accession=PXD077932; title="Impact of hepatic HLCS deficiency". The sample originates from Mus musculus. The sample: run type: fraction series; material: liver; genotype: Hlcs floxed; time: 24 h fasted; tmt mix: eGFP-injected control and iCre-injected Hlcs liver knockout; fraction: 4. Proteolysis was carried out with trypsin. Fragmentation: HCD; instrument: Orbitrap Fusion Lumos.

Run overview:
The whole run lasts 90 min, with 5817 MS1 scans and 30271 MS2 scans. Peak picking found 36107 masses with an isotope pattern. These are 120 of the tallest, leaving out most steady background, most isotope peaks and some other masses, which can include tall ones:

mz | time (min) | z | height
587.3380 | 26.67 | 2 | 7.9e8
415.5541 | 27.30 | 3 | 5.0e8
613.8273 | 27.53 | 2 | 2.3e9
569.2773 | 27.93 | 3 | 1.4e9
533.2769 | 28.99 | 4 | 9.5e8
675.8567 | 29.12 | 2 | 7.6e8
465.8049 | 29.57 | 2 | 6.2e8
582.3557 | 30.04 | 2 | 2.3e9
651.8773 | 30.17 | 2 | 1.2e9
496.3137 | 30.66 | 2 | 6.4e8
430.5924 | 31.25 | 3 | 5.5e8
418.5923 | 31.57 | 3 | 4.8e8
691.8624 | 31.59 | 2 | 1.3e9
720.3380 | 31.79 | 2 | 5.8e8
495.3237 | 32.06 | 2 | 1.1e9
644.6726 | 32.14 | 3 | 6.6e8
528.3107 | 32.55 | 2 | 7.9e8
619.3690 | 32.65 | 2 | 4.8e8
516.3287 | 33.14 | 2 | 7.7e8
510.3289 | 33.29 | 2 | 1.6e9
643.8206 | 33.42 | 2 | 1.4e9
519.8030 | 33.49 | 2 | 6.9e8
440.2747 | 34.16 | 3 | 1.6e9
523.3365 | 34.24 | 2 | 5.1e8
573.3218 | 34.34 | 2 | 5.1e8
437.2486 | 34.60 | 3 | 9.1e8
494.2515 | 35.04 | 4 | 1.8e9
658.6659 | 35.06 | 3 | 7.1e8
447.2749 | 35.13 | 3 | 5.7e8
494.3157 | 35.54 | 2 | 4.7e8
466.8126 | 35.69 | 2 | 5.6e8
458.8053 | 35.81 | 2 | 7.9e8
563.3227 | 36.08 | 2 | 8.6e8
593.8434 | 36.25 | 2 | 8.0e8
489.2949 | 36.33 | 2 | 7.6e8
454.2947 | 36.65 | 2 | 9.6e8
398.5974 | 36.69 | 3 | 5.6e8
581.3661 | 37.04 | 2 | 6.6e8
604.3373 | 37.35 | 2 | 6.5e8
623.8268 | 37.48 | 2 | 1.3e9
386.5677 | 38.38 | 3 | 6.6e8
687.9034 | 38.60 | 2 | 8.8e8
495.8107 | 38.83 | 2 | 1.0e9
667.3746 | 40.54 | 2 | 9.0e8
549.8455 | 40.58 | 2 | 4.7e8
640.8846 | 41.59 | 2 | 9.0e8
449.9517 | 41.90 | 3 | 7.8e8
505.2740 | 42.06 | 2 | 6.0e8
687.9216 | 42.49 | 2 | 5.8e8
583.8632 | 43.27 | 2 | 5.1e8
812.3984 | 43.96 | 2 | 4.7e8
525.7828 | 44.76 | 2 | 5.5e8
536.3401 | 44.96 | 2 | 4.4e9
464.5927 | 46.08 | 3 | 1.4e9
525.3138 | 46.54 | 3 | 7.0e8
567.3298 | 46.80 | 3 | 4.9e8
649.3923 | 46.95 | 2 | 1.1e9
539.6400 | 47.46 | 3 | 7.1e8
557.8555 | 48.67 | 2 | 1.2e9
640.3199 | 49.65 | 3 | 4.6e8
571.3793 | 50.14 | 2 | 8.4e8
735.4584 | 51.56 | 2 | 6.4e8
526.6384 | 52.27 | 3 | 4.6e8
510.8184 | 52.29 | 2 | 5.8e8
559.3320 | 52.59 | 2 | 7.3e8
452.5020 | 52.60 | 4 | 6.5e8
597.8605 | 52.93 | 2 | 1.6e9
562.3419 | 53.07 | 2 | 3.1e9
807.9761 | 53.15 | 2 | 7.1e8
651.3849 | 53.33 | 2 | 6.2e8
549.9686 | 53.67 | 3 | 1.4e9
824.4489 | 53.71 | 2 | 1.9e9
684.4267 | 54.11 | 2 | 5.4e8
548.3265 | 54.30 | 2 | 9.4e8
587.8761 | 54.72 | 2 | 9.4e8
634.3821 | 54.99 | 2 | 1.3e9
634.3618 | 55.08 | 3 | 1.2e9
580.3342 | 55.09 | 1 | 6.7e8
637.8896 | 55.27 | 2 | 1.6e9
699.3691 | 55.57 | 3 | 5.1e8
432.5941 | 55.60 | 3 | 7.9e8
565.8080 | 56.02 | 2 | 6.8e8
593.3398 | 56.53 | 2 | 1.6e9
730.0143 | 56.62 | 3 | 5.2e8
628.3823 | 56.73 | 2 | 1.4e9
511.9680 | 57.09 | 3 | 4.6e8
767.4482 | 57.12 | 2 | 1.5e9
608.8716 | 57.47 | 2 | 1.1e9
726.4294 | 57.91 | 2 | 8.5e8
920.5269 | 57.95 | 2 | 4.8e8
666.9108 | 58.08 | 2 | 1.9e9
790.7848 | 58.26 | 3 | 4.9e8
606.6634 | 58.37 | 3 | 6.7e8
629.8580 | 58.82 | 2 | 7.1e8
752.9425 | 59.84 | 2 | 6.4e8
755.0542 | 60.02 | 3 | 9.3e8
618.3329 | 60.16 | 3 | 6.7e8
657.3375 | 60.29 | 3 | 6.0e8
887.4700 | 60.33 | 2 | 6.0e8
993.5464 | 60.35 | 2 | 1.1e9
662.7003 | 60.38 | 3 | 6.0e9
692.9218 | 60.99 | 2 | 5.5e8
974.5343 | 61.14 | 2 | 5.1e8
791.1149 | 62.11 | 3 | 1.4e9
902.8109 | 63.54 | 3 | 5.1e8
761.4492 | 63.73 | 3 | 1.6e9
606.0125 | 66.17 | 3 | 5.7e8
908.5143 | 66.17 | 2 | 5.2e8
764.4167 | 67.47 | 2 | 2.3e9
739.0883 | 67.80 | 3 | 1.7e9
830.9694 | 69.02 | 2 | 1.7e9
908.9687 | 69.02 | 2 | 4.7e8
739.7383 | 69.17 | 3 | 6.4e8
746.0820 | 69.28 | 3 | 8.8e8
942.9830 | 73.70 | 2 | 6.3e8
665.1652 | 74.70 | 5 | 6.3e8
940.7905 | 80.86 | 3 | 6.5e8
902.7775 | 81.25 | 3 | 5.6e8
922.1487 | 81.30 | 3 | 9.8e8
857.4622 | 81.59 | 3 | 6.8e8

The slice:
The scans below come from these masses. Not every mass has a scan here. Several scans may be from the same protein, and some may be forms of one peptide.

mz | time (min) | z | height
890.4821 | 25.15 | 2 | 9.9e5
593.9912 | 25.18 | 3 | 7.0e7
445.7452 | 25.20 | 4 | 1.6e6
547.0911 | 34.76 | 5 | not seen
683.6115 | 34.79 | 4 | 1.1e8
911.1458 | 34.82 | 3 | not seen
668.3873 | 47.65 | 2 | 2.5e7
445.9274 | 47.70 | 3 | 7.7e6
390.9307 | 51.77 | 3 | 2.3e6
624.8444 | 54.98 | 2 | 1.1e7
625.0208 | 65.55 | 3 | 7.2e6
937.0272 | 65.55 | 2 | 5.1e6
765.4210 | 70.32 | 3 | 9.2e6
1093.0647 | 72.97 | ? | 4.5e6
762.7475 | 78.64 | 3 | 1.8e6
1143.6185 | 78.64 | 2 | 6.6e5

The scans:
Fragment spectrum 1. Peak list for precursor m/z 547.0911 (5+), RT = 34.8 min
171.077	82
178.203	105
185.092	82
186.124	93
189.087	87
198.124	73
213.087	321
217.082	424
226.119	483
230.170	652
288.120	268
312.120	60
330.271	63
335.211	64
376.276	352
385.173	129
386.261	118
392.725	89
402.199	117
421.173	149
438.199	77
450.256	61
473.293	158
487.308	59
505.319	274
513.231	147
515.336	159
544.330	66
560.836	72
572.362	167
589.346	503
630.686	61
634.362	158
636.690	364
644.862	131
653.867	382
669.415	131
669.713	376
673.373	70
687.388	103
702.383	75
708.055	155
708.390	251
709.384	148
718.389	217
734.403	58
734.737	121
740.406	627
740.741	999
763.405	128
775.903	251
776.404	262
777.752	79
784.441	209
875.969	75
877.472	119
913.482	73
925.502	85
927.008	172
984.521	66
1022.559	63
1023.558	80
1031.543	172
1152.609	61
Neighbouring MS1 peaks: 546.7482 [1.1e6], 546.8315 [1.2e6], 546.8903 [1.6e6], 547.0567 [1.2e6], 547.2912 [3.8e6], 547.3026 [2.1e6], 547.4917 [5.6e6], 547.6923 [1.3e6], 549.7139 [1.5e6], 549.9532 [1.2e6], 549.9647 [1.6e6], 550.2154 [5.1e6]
Rank 1: TDAPQPDVK(+229.16)DEEGK(+229.16)EEEK(+229.16)
Match confidence: 99%
Protein: Calnexin (Canx, P35564)
Annotation: 376.276 y1 | 505.319 y2 | 634.362 y3 | 763.405 y4 | 560.836 y5++ | 589.346 y6++ | 653.867 y7++ | 718.389 y8++ | 775.903 y9++ | 636.690 y10+++ | 669.713 y11+++ | 708.055 y12+++ | 740.406 y13+++ | 877.472 y17+++ | 217.082 b2 | 288.120 b3 | 385.173 b4 | 513.231 b5 | 487.308 y2-H2O | 644.862 y7-H2O++ | 709.384 y8-H2O++ | 189.087 a2 | 185.092 internal PD-CO | 198.124 internal PQ-CO | 213.087 internal PD | 226.119 internal PQ | 438.199 internal PQPD | 473.293 internal K(+229.16)D | 544.330 internal EGK(+229.16) | 572.362 internal DVK(+229.16) | 669.415 internal PDVK(+229.16) | 673.373 internal EEGK(+229.16) | 687.388 internal DVK(+229.16)D | 784.441 internal PDVK(+229.16)D | 913.482 internal PDVK(+229.16)DE | 230.170 cleaved tag | 708.390 y12+++ M+1 | 740.741 y13+++ M+1 | 776.404 y9++ M+1

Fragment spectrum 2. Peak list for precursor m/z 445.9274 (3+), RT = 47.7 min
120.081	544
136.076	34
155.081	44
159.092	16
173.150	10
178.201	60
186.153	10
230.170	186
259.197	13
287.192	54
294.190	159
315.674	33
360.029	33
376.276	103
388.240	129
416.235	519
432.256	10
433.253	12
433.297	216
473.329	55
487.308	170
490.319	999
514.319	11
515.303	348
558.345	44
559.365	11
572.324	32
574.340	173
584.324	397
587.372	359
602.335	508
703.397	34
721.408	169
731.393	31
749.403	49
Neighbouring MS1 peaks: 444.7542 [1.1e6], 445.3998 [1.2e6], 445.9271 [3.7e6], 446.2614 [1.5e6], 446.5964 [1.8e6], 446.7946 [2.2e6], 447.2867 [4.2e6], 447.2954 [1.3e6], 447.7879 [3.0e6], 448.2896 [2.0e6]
Rank 1: (+229.16)-GEVSFPGGK(+229.16)
Match confidence: 99%
Protein: Mitochondrial coenzyme A diphosphatase NUDT8 (Nudt8, Q9CR24)
Annotation: 376.276 y1 | 433.297 y2 | 490.319 y3 | 587.372 y4 | 294.190 y4++ | 287.192 b1 | 416.235 b2 | 515.303 b3 | 602.335 b4 | 749.403 b5 | 584.324 b4-H2O | 731.393 b5-H2O | 259.197 a1 | 388.240 a2 | 487.308 a3 | 574.340 a4 | 721.408 a5 | 155.081 internal PG | 120.081 F immonium | 230.170 cleaved tag

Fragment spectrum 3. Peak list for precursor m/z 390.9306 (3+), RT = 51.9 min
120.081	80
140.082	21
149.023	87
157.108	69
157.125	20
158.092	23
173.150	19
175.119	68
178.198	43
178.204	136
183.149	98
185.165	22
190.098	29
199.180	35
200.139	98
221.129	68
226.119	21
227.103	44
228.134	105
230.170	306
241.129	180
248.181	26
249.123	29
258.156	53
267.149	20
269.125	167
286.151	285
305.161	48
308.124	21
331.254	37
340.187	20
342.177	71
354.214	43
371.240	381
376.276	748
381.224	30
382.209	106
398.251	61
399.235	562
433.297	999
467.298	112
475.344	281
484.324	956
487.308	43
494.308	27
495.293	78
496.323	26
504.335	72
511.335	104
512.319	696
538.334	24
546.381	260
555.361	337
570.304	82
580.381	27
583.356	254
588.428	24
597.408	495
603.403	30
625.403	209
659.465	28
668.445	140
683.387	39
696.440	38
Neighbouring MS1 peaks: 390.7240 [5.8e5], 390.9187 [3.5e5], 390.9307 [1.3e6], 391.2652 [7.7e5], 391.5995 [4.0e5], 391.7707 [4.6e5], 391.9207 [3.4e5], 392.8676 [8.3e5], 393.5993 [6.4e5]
Rank 1: RELLALVK(+229.16)
Match confidence: 99%
Protein: CDK5 regulatory subunit-associated protein 3 (Cdk5rap3, Q99LM2)
Annotation: 376.276 y1 | 475.344 y2 | 588.428 y3 | 659.465 y4 | 286.151 b2 | 399.235 b3 | 512.319 b4 | 583.356 b5 | 696.440 b6 | 269.125 b2-NH3 | 381.224 b3-H2O | 382.209 b3-NH3 | 494.308 b4-H2O | 495.293 b4-NH3 | 258.156 a2 | 371.240 a3 | 484.324 a4 | 555.361 a5 | 668.445 a6 | 230.170 cleaved tag

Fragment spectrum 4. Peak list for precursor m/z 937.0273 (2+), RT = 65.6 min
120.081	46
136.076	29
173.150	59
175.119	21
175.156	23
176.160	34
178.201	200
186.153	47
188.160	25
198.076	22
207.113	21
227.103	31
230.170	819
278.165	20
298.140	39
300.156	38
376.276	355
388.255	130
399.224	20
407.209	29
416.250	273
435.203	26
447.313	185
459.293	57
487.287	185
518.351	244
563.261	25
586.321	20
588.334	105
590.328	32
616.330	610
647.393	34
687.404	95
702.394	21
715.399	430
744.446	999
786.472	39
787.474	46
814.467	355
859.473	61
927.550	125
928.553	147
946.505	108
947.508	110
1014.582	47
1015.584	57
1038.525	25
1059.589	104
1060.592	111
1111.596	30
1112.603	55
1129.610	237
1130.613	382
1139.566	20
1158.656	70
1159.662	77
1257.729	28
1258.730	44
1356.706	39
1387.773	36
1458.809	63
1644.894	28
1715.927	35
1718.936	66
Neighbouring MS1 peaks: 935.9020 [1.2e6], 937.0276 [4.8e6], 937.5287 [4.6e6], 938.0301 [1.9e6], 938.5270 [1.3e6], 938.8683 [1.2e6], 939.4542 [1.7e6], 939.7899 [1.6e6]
Rank 1: (+229.16)-WAEVVLSDPEAAK(+229.16)
Match confidence: 99%
Protein: Lysosomal acid glucosylceramidase (Gba1, P17439)
Annotation: 376.276 y1 | 447.313 y2 | 518.351 y3 | 647.393 y4 | 744.446 y5 | 859.473 y6 | 946.505 y7 | 1059.589 y8 | 1158.656 y9 | 1257.729 y10 | 416.250 b1 | 487.287 b2 | 616.330 b3 | 715.399 b4 | 814.467 b5 | 927.550 b6 | 1014.582 b7 | 1129.610 b8 | 1111.596 b8-H2O | 388.255 a1 | 459.293 a2 | 588.334 a3 | 687.404 a4 | 786.472 a5 | 227.103 internal PE | 298.140 internal PEA | 300.156 internal AEV | 399.224 internal AEVV | 230.170 cleaved tag | 928.553 b6 M+1 | 947.508 y7 M+1 | 1015.584 b7 M+1 | 1060.592 y8 M+1 | 1159.662 y9 M+1

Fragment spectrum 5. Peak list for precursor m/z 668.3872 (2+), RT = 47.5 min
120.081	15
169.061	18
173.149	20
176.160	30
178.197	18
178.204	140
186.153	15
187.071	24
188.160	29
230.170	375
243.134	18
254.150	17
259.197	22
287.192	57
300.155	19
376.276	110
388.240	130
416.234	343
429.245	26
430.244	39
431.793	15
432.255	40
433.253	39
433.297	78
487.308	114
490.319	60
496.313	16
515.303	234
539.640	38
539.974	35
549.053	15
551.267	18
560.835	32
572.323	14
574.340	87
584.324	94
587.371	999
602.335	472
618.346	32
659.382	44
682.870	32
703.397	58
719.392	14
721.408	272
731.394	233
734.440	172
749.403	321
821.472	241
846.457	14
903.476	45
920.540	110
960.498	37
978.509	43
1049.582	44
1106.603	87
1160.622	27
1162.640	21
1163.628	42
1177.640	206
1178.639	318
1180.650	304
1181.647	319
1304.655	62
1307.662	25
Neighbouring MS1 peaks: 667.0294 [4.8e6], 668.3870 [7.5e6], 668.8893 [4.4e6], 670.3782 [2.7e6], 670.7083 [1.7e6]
The same neutral mass as scan 2, at another charge and at about the same time. The peaks in common include that scan's b2, b3, b4, b5, y1, y2, y3 and y4.
Rank 1: (+229.16)-GEVSFPGGK(+229.16)
Match confidence: 99%
Protein: Mitochondrial coenzyme A diphosphatase NUDT8 (Nudt8, Q9CR24)
Annotation: 376.276 y1 | 433.297 y2 | 490.319 y3 | 587.371 y4 | 734.440 y5 | 821.472 y6 | 920.540 y7 | 1049.582 y8 | 287.192 b1 | 416.234 b2 | 515.303 b3 | 602.335 b4 | 749.403 b5 | 846.457 b6 | 903.476 b7 | 960.498 b8 | 584.324 b4-H2O | 731.394 b5-H2O | 259.197 a1 | 388.240 a2 | 487.308 a3 | 574.340 a4 | 721.408 a5 | 659.382 parent-H2O++ | 120.081 F immonium | 230.170 cleaved tag

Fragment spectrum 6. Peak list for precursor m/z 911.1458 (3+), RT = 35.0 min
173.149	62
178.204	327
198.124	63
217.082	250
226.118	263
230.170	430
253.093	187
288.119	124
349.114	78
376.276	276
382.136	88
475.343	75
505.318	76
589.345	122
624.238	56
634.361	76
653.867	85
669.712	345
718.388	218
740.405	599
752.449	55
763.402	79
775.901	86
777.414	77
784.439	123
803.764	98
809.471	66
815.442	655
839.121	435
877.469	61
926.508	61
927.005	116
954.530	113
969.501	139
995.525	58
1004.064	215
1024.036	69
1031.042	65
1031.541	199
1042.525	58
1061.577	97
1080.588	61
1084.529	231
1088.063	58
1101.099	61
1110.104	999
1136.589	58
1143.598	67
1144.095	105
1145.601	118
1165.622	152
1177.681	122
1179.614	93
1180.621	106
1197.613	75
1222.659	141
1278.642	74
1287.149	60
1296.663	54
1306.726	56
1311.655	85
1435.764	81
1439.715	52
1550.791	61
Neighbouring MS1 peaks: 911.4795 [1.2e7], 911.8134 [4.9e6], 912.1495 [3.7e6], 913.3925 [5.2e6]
Same neutral mass as scan 1, in a different charge state and at about the same time. Recurring here: that scan's y2, y3, y4, y6++, y7++, y8++, y9++ and y17+++.
Rank 1: TDAPQPDVK(+229.16)DEEGK(+229.16)EEEK(+229.16)
Match confidence: 99%
Protein: Calnexin (Canx, P35564)
Annotation: 376.276 y1 | 505.318 y2 | 634.361 y3 | 763.402 y4 | 1177.681 y6 | 589.345 y6++ | 1306.726 y7 | 653.867 y7++ | 1435.764 y8 | 718.388 y8++ | 1550.791 y9 | 775.901 y9++ | 954.530 y10++ | 1004.064 y11++ | 1061.577 y12++ | 1110.104 y13++ | 1222.659 y15++ | 815.442 y15+++ | 839.121 y16+++ | 877.469 y17+++ | 217.082 b2 | 288.119 b3 | 1296.663 b10 | 1101.099 y13-H2O++ | 1165.622 y14-NH3++ | 1278.642 b10-H2O | 784.439 internal PDVK(+229.16)D | 230.170 cleaved tag

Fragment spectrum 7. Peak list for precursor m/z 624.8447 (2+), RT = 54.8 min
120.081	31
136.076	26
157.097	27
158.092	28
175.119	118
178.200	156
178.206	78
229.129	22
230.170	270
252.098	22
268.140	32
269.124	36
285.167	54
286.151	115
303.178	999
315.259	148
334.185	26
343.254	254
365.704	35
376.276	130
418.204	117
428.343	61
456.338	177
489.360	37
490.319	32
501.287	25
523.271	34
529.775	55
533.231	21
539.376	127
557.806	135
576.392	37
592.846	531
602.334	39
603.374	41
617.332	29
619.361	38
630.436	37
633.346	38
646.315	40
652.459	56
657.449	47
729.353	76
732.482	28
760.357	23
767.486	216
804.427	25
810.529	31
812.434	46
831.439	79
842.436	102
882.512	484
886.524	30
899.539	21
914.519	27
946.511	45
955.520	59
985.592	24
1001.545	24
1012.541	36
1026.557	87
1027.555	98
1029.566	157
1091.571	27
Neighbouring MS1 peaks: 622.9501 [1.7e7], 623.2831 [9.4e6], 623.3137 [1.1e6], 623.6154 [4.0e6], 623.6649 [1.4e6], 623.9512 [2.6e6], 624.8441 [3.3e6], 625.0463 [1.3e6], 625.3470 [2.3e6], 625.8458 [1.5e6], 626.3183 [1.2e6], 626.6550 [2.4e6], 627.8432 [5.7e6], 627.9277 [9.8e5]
Rank 1: (+229.16)-LLM(+15.99)LDDQR
Match confidence: 99%
Protein: Lysosomal acid glucosylceramidase (Gba1, P17439)
Annotation: 175.119 y1 | 303.178 y2 | 418.204 y3 | 533.231 y4 | 646.315 y5 | 343.254 b1 | 456.338 b2 | 603.374 b3 | 946.511 b6 | 158.092 y1-NH3 | 285.167 y2-H2O | 286.151 y2-NH3 | 729.353 y6-CH4SO | 842.436 y7-CH4SO | 539.376 b3-CH4SO | 652.459 b4-CH4SO | 767.486 b5-CH4SO | 882.512 b6-CH4SO | 315.259 a1 | 428.343 a2 | 592.846 parent-CH4SO++ | 230.170 cleaved tag

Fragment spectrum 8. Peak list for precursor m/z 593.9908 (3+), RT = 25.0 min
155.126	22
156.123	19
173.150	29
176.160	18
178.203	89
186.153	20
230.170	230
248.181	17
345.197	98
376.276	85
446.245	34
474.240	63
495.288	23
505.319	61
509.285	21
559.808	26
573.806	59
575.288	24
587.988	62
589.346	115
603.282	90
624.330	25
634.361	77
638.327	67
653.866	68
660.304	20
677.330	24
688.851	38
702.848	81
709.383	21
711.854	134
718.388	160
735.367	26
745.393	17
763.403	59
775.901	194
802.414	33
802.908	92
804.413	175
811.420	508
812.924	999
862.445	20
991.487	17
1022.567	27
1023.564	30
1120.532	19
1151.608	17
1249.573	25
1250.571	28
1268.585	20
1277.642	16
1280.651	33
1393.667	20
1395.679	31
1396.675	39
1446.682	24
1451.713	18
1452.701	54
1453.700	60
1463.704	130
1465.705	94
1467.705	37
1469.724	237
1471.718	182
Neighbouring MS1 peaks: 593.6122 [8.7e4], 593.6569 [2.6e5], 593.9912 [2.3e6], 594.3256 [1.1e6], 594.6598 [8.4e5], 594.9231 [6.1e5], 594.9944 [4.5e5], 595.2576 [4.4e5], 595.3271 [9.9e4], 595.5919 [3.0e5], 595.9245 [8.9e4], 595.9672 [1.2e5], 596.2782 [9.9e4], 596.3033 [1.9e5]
Relative to scan 6, this peptide measures about 951.47 Da lighter. The peaks in common include scan 6's y1, y2, y3, y4, y6++, y7++ and y8++. Moved by the same mass: scan 6's b10 to 345.197 (b1 here).
Rank 1: (+229.16)-DEEGK(+229.16)EEEK(+229.16)
Match confidence: 99%
Protein: Calnexin (Canx, P35564)
Annotation: 376.276 y1 | 505.319 y2 | 634.361 y3 | 763.403 y4 | 589.346 y6++ | 653.866 y7++ | 718.388 y8++ | 345.197 b1 | 474.240 b2 | 603.282 b3 | 660.304 b4 | 509.285 b5++ | 573.806 b6++ | 638.327 b7++ | 702.848 b8++ | 745.393 y4-H2O | 709.383 y8-H2O++ | 446.245 a2 | 575.288 a3 | 587.988 parent-H2O+++ | 230.170 cleaved tag

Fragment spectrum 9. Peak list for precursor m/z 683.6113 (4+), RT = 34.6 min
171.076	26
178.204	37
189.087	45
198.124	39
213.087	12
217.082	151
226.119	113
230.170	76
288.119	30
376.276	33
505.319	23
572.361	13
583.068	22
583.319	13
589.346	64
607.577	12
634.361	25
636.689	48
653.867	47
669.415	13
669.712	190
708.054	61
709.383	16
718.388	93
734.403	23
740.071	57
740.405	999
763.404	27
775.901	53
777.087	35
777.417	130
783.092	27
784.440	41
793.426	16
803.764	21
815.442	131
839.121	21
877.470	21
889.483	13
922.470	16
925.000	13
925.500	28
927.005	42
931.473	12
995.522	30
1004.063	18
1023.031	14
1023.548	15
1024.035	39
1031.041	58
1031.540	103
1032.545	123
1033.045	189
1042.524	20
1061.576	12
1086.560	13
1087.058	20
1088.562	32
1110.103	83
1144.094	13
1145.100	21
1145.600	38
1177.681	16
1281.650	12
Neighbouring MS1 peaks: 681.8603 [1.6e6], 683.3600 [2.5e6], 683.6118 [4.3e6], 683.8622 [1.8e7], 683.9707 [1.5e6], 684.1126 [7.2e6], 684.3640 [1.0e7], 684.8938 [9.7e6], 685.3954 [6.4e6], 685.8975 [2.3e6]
Same neutral mass as scan 6, in a different charge state and at about the same time. The peaks in common include scan 6's y8++, y9++, y11++, y12++, y13++, y15+++, y16+++ and y17+++.
Rank 1: TDAPQPDVK(+229.16)DEEGK(+229.16)EEEK(+229.16)
Match confidence: 99%
Protein: Calnexin (Canx, P35564)
Annotation: 376.276 y1 | 505.319 y2 | 634.361 y3 | 763.404 y4 | 1177.681 y6 | 589.346 y6++ | 653.867 y7++ | 718.388 y8++ | 775.901 y9++ | 636.689 y10+++ | 1004.063 y11++ | 669.712 y11+++ | 1061.576 y12++ | 708.054 y12+++ | 1110.103 y13++ | 740.405 y13+++ | 783.092 y14+++ | 815.442 y15+++ | 839.121 y16+++ | 877.470 y17+++ | 217.082 b2 | 288.119 b3 | 709.383 y8-H2O++ | 189.087 a2 | 198.124 internal PQ-CO | 213.087 internal PD | 226.119 internal PQ | 572.361 internal DVK(+229.16) | 669.415 internal PDVK(+229.16) | 784.440 internal PDVK(+229.16)D | 230.170 cleaved tag

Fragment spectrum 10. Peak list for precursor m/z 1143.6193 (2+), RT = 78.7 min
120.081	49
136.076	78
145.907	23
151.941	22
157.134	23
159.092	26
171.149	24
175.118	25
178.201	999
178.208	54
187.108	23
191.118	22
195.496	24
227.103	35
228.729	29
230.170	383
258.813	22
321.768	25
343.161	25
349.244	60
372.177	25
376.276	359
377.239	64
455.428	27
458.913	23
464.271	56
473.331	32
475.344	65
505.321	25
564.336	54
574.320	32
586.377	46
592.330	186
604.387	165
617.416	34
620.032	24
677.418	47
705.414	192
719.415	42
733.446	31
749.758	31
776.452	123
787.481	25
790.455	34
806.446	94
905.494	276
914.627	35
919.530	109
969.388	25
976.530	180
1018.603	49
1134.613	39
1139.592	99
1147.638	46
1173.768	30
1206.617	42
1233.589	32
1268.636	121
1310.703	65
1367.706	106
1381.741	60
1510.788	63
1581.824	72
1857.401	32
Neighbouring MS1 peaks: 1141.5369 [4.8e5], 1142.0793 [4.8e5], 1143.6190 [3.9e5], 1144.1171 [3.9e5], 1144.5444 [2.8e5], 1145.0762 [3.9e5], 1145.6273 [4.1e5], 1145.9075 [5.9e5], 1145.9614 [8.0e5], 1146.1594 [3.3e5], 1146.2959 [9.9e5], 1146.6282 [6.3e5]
Rank 1: (+229.16)-FSQLAEAYEVLSDEVK(+229.16)
Match confidence: 99%
Protein: DnaJ homolog subfamily A member 3, mitochondrial (Dnaja3, Q99M87)
Annotation: 376.276 y1 | 475.344 y2 | 604.387 y3 | 719.415 y4 | 806.446 y5 | 919.530 y6 | 1018.603 y7 | 1147.638 y8 | 574.320 y8++ | 1310.703 y9 | 1381.741 y10 | 1510.788 y11 | 1581.824 y12 | 377.239 b1 | 464.271 b2 | 592.330 b3 | 705.414 b4 | 776.452 b5 | 905.494 b6 | 976.530 b7 | 1139.592 b8 | 1268.636 b9 | 1367.706 b10 | 586.377 y3-H2O | 349.244 a1 | 564.336 a3 | 677.418 a4 | 1134.613 parent-H2O++ | 120.081 F immonium | 136.076 Y immonium | 230.170 cleaved tag

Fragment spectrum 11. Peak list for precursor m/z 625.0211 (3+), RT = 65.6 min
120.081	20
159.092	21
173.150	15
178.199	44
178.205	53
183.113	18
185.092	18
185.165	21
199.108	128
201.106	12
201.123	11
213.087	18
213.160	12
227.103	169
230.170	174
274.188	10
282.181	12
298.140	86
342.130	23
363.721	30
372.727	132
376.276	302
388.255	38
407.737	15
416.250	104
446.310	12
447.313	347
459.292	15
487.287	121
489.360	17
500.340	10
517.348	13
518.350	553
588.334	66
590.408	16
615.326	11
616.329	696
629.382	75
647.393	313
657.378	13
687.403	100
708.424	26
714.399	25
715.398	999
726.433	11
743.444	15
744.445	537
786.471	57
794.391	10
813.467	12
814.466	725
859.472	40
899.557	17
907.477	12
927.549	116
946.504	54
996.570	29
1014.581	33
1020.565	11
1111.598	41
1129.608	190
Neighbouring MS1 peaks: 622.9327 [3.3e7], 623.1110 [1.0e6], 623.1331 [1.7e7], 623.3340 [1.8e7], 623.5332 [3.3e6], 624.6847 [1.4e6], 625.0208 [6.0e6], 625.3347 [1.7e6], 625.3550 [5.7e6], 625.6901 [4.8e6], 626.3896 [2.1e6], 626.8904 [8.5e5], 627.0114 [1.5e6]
Same neutral mass as scan 4, at another charge and at about the same time. Recurring here: that scan's b8, y1, y2, y3, y4, y5, y6 and y7.
Rank 1: (+229.16)-WAEVVLSDPEAAK(+229.16)
Match confidence: 99%
Protein: Lysosomal acid glucosylceramidase (Gba1, P17439)
Annotation: 376.276 y1 | 447.313 y2 | 518.350 y3 | 647.393 y4 | 744.445 y5 | 372.727 y5++ | 859.472 y6 | 946.504 y7 | 416.250 b1 | 487.287 b2 | 616.329 b3 | 715.398 b4 | 814.466 b5 | 927.549 b6 | 1014.581 b7 | 1129.608 b8 | 500.340 y3-H2O | 629.382 y4-H2O | 726.433 y5-H2O | 363.721 y5-H2O++ | 996.570 b7-H2O | 1111.598 b8-H2O | 388.255 a1 | 459.292 a2 | 588.334 a3 | 687.403 a4 | 786.471 a5 | 899.557 a6 | 183.113 internal LS-H2O | 185.092 internal DP-CO | 185.165 internal VL-CO | 199.108 internal PE-CO | 201.123 internal LS | 213.087 internal DP | 213.160 internal VL | 227.103 internal PE | 298.140 internal PEA | 342.130 internal DPE | 159.092 W immonium | 230.170 cleaved tag

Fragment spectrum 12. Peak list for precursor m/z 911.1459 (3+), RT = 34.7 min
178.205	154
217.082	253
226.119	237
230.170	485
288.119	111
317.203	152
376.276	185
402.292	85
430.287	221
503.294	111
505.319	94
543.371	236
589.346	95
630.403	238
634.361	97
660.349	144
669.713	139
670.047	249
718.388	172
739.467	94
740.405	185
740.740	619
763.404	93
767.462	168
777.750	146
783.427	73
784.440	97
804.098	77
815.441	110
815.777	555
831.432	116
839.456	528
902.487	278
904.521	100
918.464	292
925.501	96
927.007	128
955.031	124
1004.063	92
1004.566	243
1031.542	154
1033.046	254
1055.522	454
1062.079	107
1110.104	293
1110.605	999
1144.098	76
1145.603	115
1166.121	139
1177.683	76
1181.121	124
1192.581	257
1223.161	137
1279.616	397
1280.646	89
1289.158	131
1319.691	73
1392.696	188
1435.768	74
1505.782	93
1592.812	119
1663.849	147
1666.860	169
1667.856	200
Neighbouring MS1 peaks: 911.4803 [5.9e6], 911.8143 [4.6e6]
The same neutral mass as scan 9, at another charge and at about the same time. The peaks in common include that scan's y3, y4, y6, y6++, y8++, y11++, y13++ and y15+++.
Rank 1: TDAPQPDVK(+229.16)DEEGK(+229.16)EEEK(+229.16)
Match confidence: 99%
Protein: Calnexin (Canx, P35564)
Annotation: 376.276 y1 | 505.319 y2 | 634.361 y3 | 763.404 y4 | 1177.683 y6 | 589.346 y6++ | 1435.768 y8 | 718.388 y8++ | 1004.063 y11++ | 1110.104 y13++ | 815.441 y15+++ | 217.082 b2 | 288.119 b3 | 230.170 cleaved tag

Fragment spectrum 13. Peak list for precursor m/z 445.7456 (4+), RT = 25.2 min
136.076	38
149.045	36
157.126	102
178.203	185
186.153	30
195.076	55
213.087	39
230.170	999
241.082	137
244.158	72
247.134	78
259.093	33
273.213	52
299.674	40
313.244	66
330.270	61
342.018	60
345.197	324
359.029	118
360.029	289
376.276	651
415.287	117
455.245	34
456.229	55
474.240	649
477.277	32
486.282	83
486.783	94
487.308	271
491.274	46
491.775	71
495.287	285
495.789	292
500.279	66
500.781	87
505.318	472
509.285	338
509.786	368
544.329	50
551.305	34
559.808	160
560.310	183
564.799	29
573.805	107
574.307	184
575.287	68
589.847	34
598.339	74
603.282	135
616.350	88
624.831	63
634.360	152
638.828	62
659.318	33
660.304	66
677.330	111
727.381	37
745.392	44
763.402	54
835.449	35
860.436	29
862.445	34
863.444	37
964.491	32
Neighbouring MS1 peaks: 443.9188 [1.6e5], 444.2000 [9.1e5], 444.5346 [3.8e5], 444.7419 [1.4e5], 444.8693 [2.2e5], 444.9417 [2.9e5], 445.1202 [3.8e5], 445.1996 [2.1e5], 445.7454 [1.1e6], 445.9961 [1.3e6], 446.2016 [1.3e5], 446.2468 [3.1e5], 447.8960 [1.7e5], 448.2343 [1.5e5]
Same neutral mass as scan 8, at another charge and at about the same time. The peaks in common include scan 8's b3, b4, b5++, b6++, y1, y2, y3 and y4.
Rank 1: (+229.16)-DEEGK(+229.16)EEEK(+229.16)
Match confidence: 99%
Protein: Calnexin (Canx, P35564)
Annotation: 376.276 y1 | 505.318 y2 | 634.360 y3 | 763.402 y4 | 345.197 b1 | 474.240 b2 | 603.282 b3 | 660.304 b4 | 509.285 b5++ | 573.805 b6++ | 487.308 y2-H2O | 244.158 y2-H2O++ | 616.350 y3-H2O | 745.392 y4-H2O | 456.229 b2-H2O | 500.279 b5-H2O++ | 564.799 b6-H2O++ | 575.287 a3 | 241.082 internal EE-H2O | 259.093 internal EE | 415.287 internal GK(+229.16) | 544.329 internal EGK(+229.16) | 230.170 cleaved tag | 509.786 b5++ M+1

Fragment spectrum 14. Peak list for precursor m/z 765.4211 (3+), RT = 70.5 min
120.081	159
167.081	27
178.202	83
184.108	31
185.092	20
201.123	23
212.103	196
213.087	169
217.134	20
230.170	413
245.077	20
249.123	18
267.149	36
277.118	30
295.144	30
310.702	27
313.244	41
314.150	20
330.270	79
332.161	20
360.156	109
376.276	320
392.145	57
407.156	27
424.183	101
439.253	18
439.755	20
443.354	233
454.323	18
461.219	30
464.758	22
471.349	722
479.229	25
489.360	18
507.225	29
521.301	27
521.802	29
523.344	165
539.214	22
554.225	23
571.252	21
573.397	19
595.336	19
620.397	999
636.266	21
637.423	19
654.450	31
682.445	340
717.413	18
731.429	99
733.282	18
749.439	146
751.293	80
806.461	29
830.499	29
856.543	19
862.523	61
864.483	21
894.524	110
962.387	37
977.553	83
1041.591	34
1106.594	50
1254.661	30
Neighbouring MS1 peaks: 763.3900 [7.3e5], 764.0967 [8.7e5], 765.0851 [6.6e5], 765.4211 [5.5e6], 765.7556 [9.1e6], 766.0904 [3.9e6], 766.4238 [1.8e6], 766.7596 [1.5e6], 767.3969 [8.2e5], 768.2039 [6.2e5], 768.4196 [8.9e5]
Rank 1: K(+229.16)IPNPDFFEDLEPFK(+229.16)
Match confidence: 98%
Protein: Calnexin (Canx, P35564)
Annotation: 376.276 y1 | 523.344 y2 | 620.397 y3 | 310.702 y3++ | 749.439 y4 | 862.523 y5 | 977.553 y6 | 1106.594 y7 | 471.349 b2 | 682.445 b4 | 894.524 b6 | 1041.591 b7 | 521.301 b7++ | 731.429 y4-H2O | 454.323 b2-NH3 | 439.253 b6-NH3++ | 330.270 a1 | 443.354 a2 | 654.450 a4 | 184.108 internal PN-CO | 185.092 internal PD-CO | 212.103 internal PN | 213.087 internal PD | 245.077 internal ED | 249.123 internal FE-CO | 267.149 internal FF-CO | 277.118 internal FE | 295.144 internal FF | 360.156 internal PDF | 392.145 internal FED | 424.183 internal PNPD | 507.225 internal PDFF | 539.214 internal DFFE | 571.252 internal PNPDF | 636.266 internal PDFFE | 751.293 internal PDFFED | 120.081 F immonium | 230.170 cleaved tag | 439.755 b6-NH3++ M+1 | 521.802 b7++ M+1

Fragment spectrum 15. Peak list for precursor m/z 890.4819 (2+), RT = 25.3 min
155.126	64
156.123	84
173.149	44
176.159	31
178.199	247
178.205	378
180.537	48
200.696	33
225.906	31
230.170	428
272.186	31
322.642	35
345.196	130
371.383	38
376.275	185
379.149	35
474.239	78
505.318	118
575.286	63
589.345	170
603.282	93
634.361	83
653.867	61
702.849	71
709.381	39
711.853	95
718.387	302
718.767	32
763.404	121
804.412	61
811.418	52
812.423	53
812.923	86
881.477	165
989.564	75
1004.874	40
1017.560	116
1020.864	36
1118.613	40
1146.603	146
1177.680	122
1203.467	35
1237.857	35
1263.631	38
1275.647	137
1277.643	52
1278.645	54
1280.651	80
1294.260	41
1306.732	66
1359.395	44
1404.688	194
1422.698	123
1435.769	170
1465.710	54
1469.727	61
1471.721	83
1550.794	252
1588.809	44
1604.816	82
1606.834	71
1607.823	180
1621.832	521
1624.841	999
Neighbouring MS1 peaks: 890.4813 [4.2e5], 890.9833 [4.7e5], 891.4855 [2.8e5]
The same neutral mass as scan 8, at another charge and at about the same time. The peaks in common include scan 8's b8++, y1, y2, y3, y4, y6++, y7++ and y8++.
Rank 1: (+229.16)-DEEGK(+229.16)EEEK(+229.16)
Match confidence: 99%
Protein: Calnexin (Canx, P35564)
Annotation: 376.275 y1 | 505.318 y2 | 634.361 y3 | 763.404 y4 | 1177.680 y6 | 589.345 y6++ | 1306.732 y7 | 653.867 y7++ | 1435.769 y8 | 718.387 y8++ | 345.196 b1 | 474.239 b2 | 603.282 b3 | 1017.560 b5 | 1146.603 b6 | 1275.647 b7 | 1404.688 b8 | 702.849 b8++ | 709.381 y8-H2O++ | 575.286 a3 | 989.564 a5 | 1118.613 a6 | 881.477 parent-H2O++ | 230.170 cleaved tag

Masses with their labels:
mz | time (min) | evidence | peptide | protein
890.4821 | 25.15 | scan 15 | (+229.16)-DEEGK(+229.16)EEEK(+229.16) | Canx
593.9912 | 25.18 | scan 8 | (+229.16)-DEEGK(+229.16)EEEK(+229.16) | Canx
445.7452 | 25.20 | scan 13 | (+229.16)-DEEGK(+229.16)EEEK(+229.16) | Canx
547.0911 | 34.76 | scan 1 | TDAPQPDVK(+229.16)DEEGK(+229.16)EEEK(+229.16) | Canx
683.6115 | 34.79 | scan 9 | TDAPQPDVK(+229.16)DEEGK(+229.16)EEEK(+229.16) | Canx
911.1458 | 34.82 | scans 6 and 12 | TDAPQPDVK(+229.16)DEEGK(+229.16)EEEK(+229.16) | Canx
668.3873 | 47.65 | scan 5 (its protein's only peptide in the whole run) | (+229.16)-GEVSFPGGK(+229.16) | Nudt8 (rests on one peptide)
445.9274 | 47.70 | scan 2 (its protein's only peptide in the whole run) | (+229.16)-GEVSFPGGK(+229.16) | Nudt8 (rests on one peptide)
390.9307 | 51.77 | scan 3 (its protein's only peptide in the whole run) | RELLALVK(+229.16) | Cdk5rap3 (rests on one peptide)
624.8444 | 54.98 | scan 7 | (+229.16)-LLM(+15.99)LDDQR | Gba1
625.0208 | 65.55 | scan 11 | (+229.16)-WAEVVLSDPEAAK(+229.16) | Gba1
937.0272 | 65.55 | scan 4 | (+229.16)-WAEVVLSDPEAAK(+229.16) | Gba1
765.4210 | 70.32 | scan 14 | K(+229.16)IPNPDFFEDLEPFK(+229.16) | Canx
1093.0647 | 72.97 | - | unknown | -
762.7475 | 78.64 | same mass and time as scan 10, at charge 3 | (+229.16)-FSQLAEAYEVLSDEVK(+229.16) | Dnaja3
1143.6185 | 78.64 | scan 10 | (+229.16)-FSQLAEAYEVLSDEVK(+229.16) | Dnaja3

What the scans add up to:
- Scans 1, 6, 8, 9, 12, 13, 14 and 15: 3 peptides of Calnexin (Canx, P35564). These scans cover residues 402-416 and 518-535 of its 591 residues.
- Scans 4, 7 and 11: 2 peptides of Lysosomal acid glucosylceramidase (Gba1, P17439). These scans cover residues 296-303 and 309-321 of its 515 residues.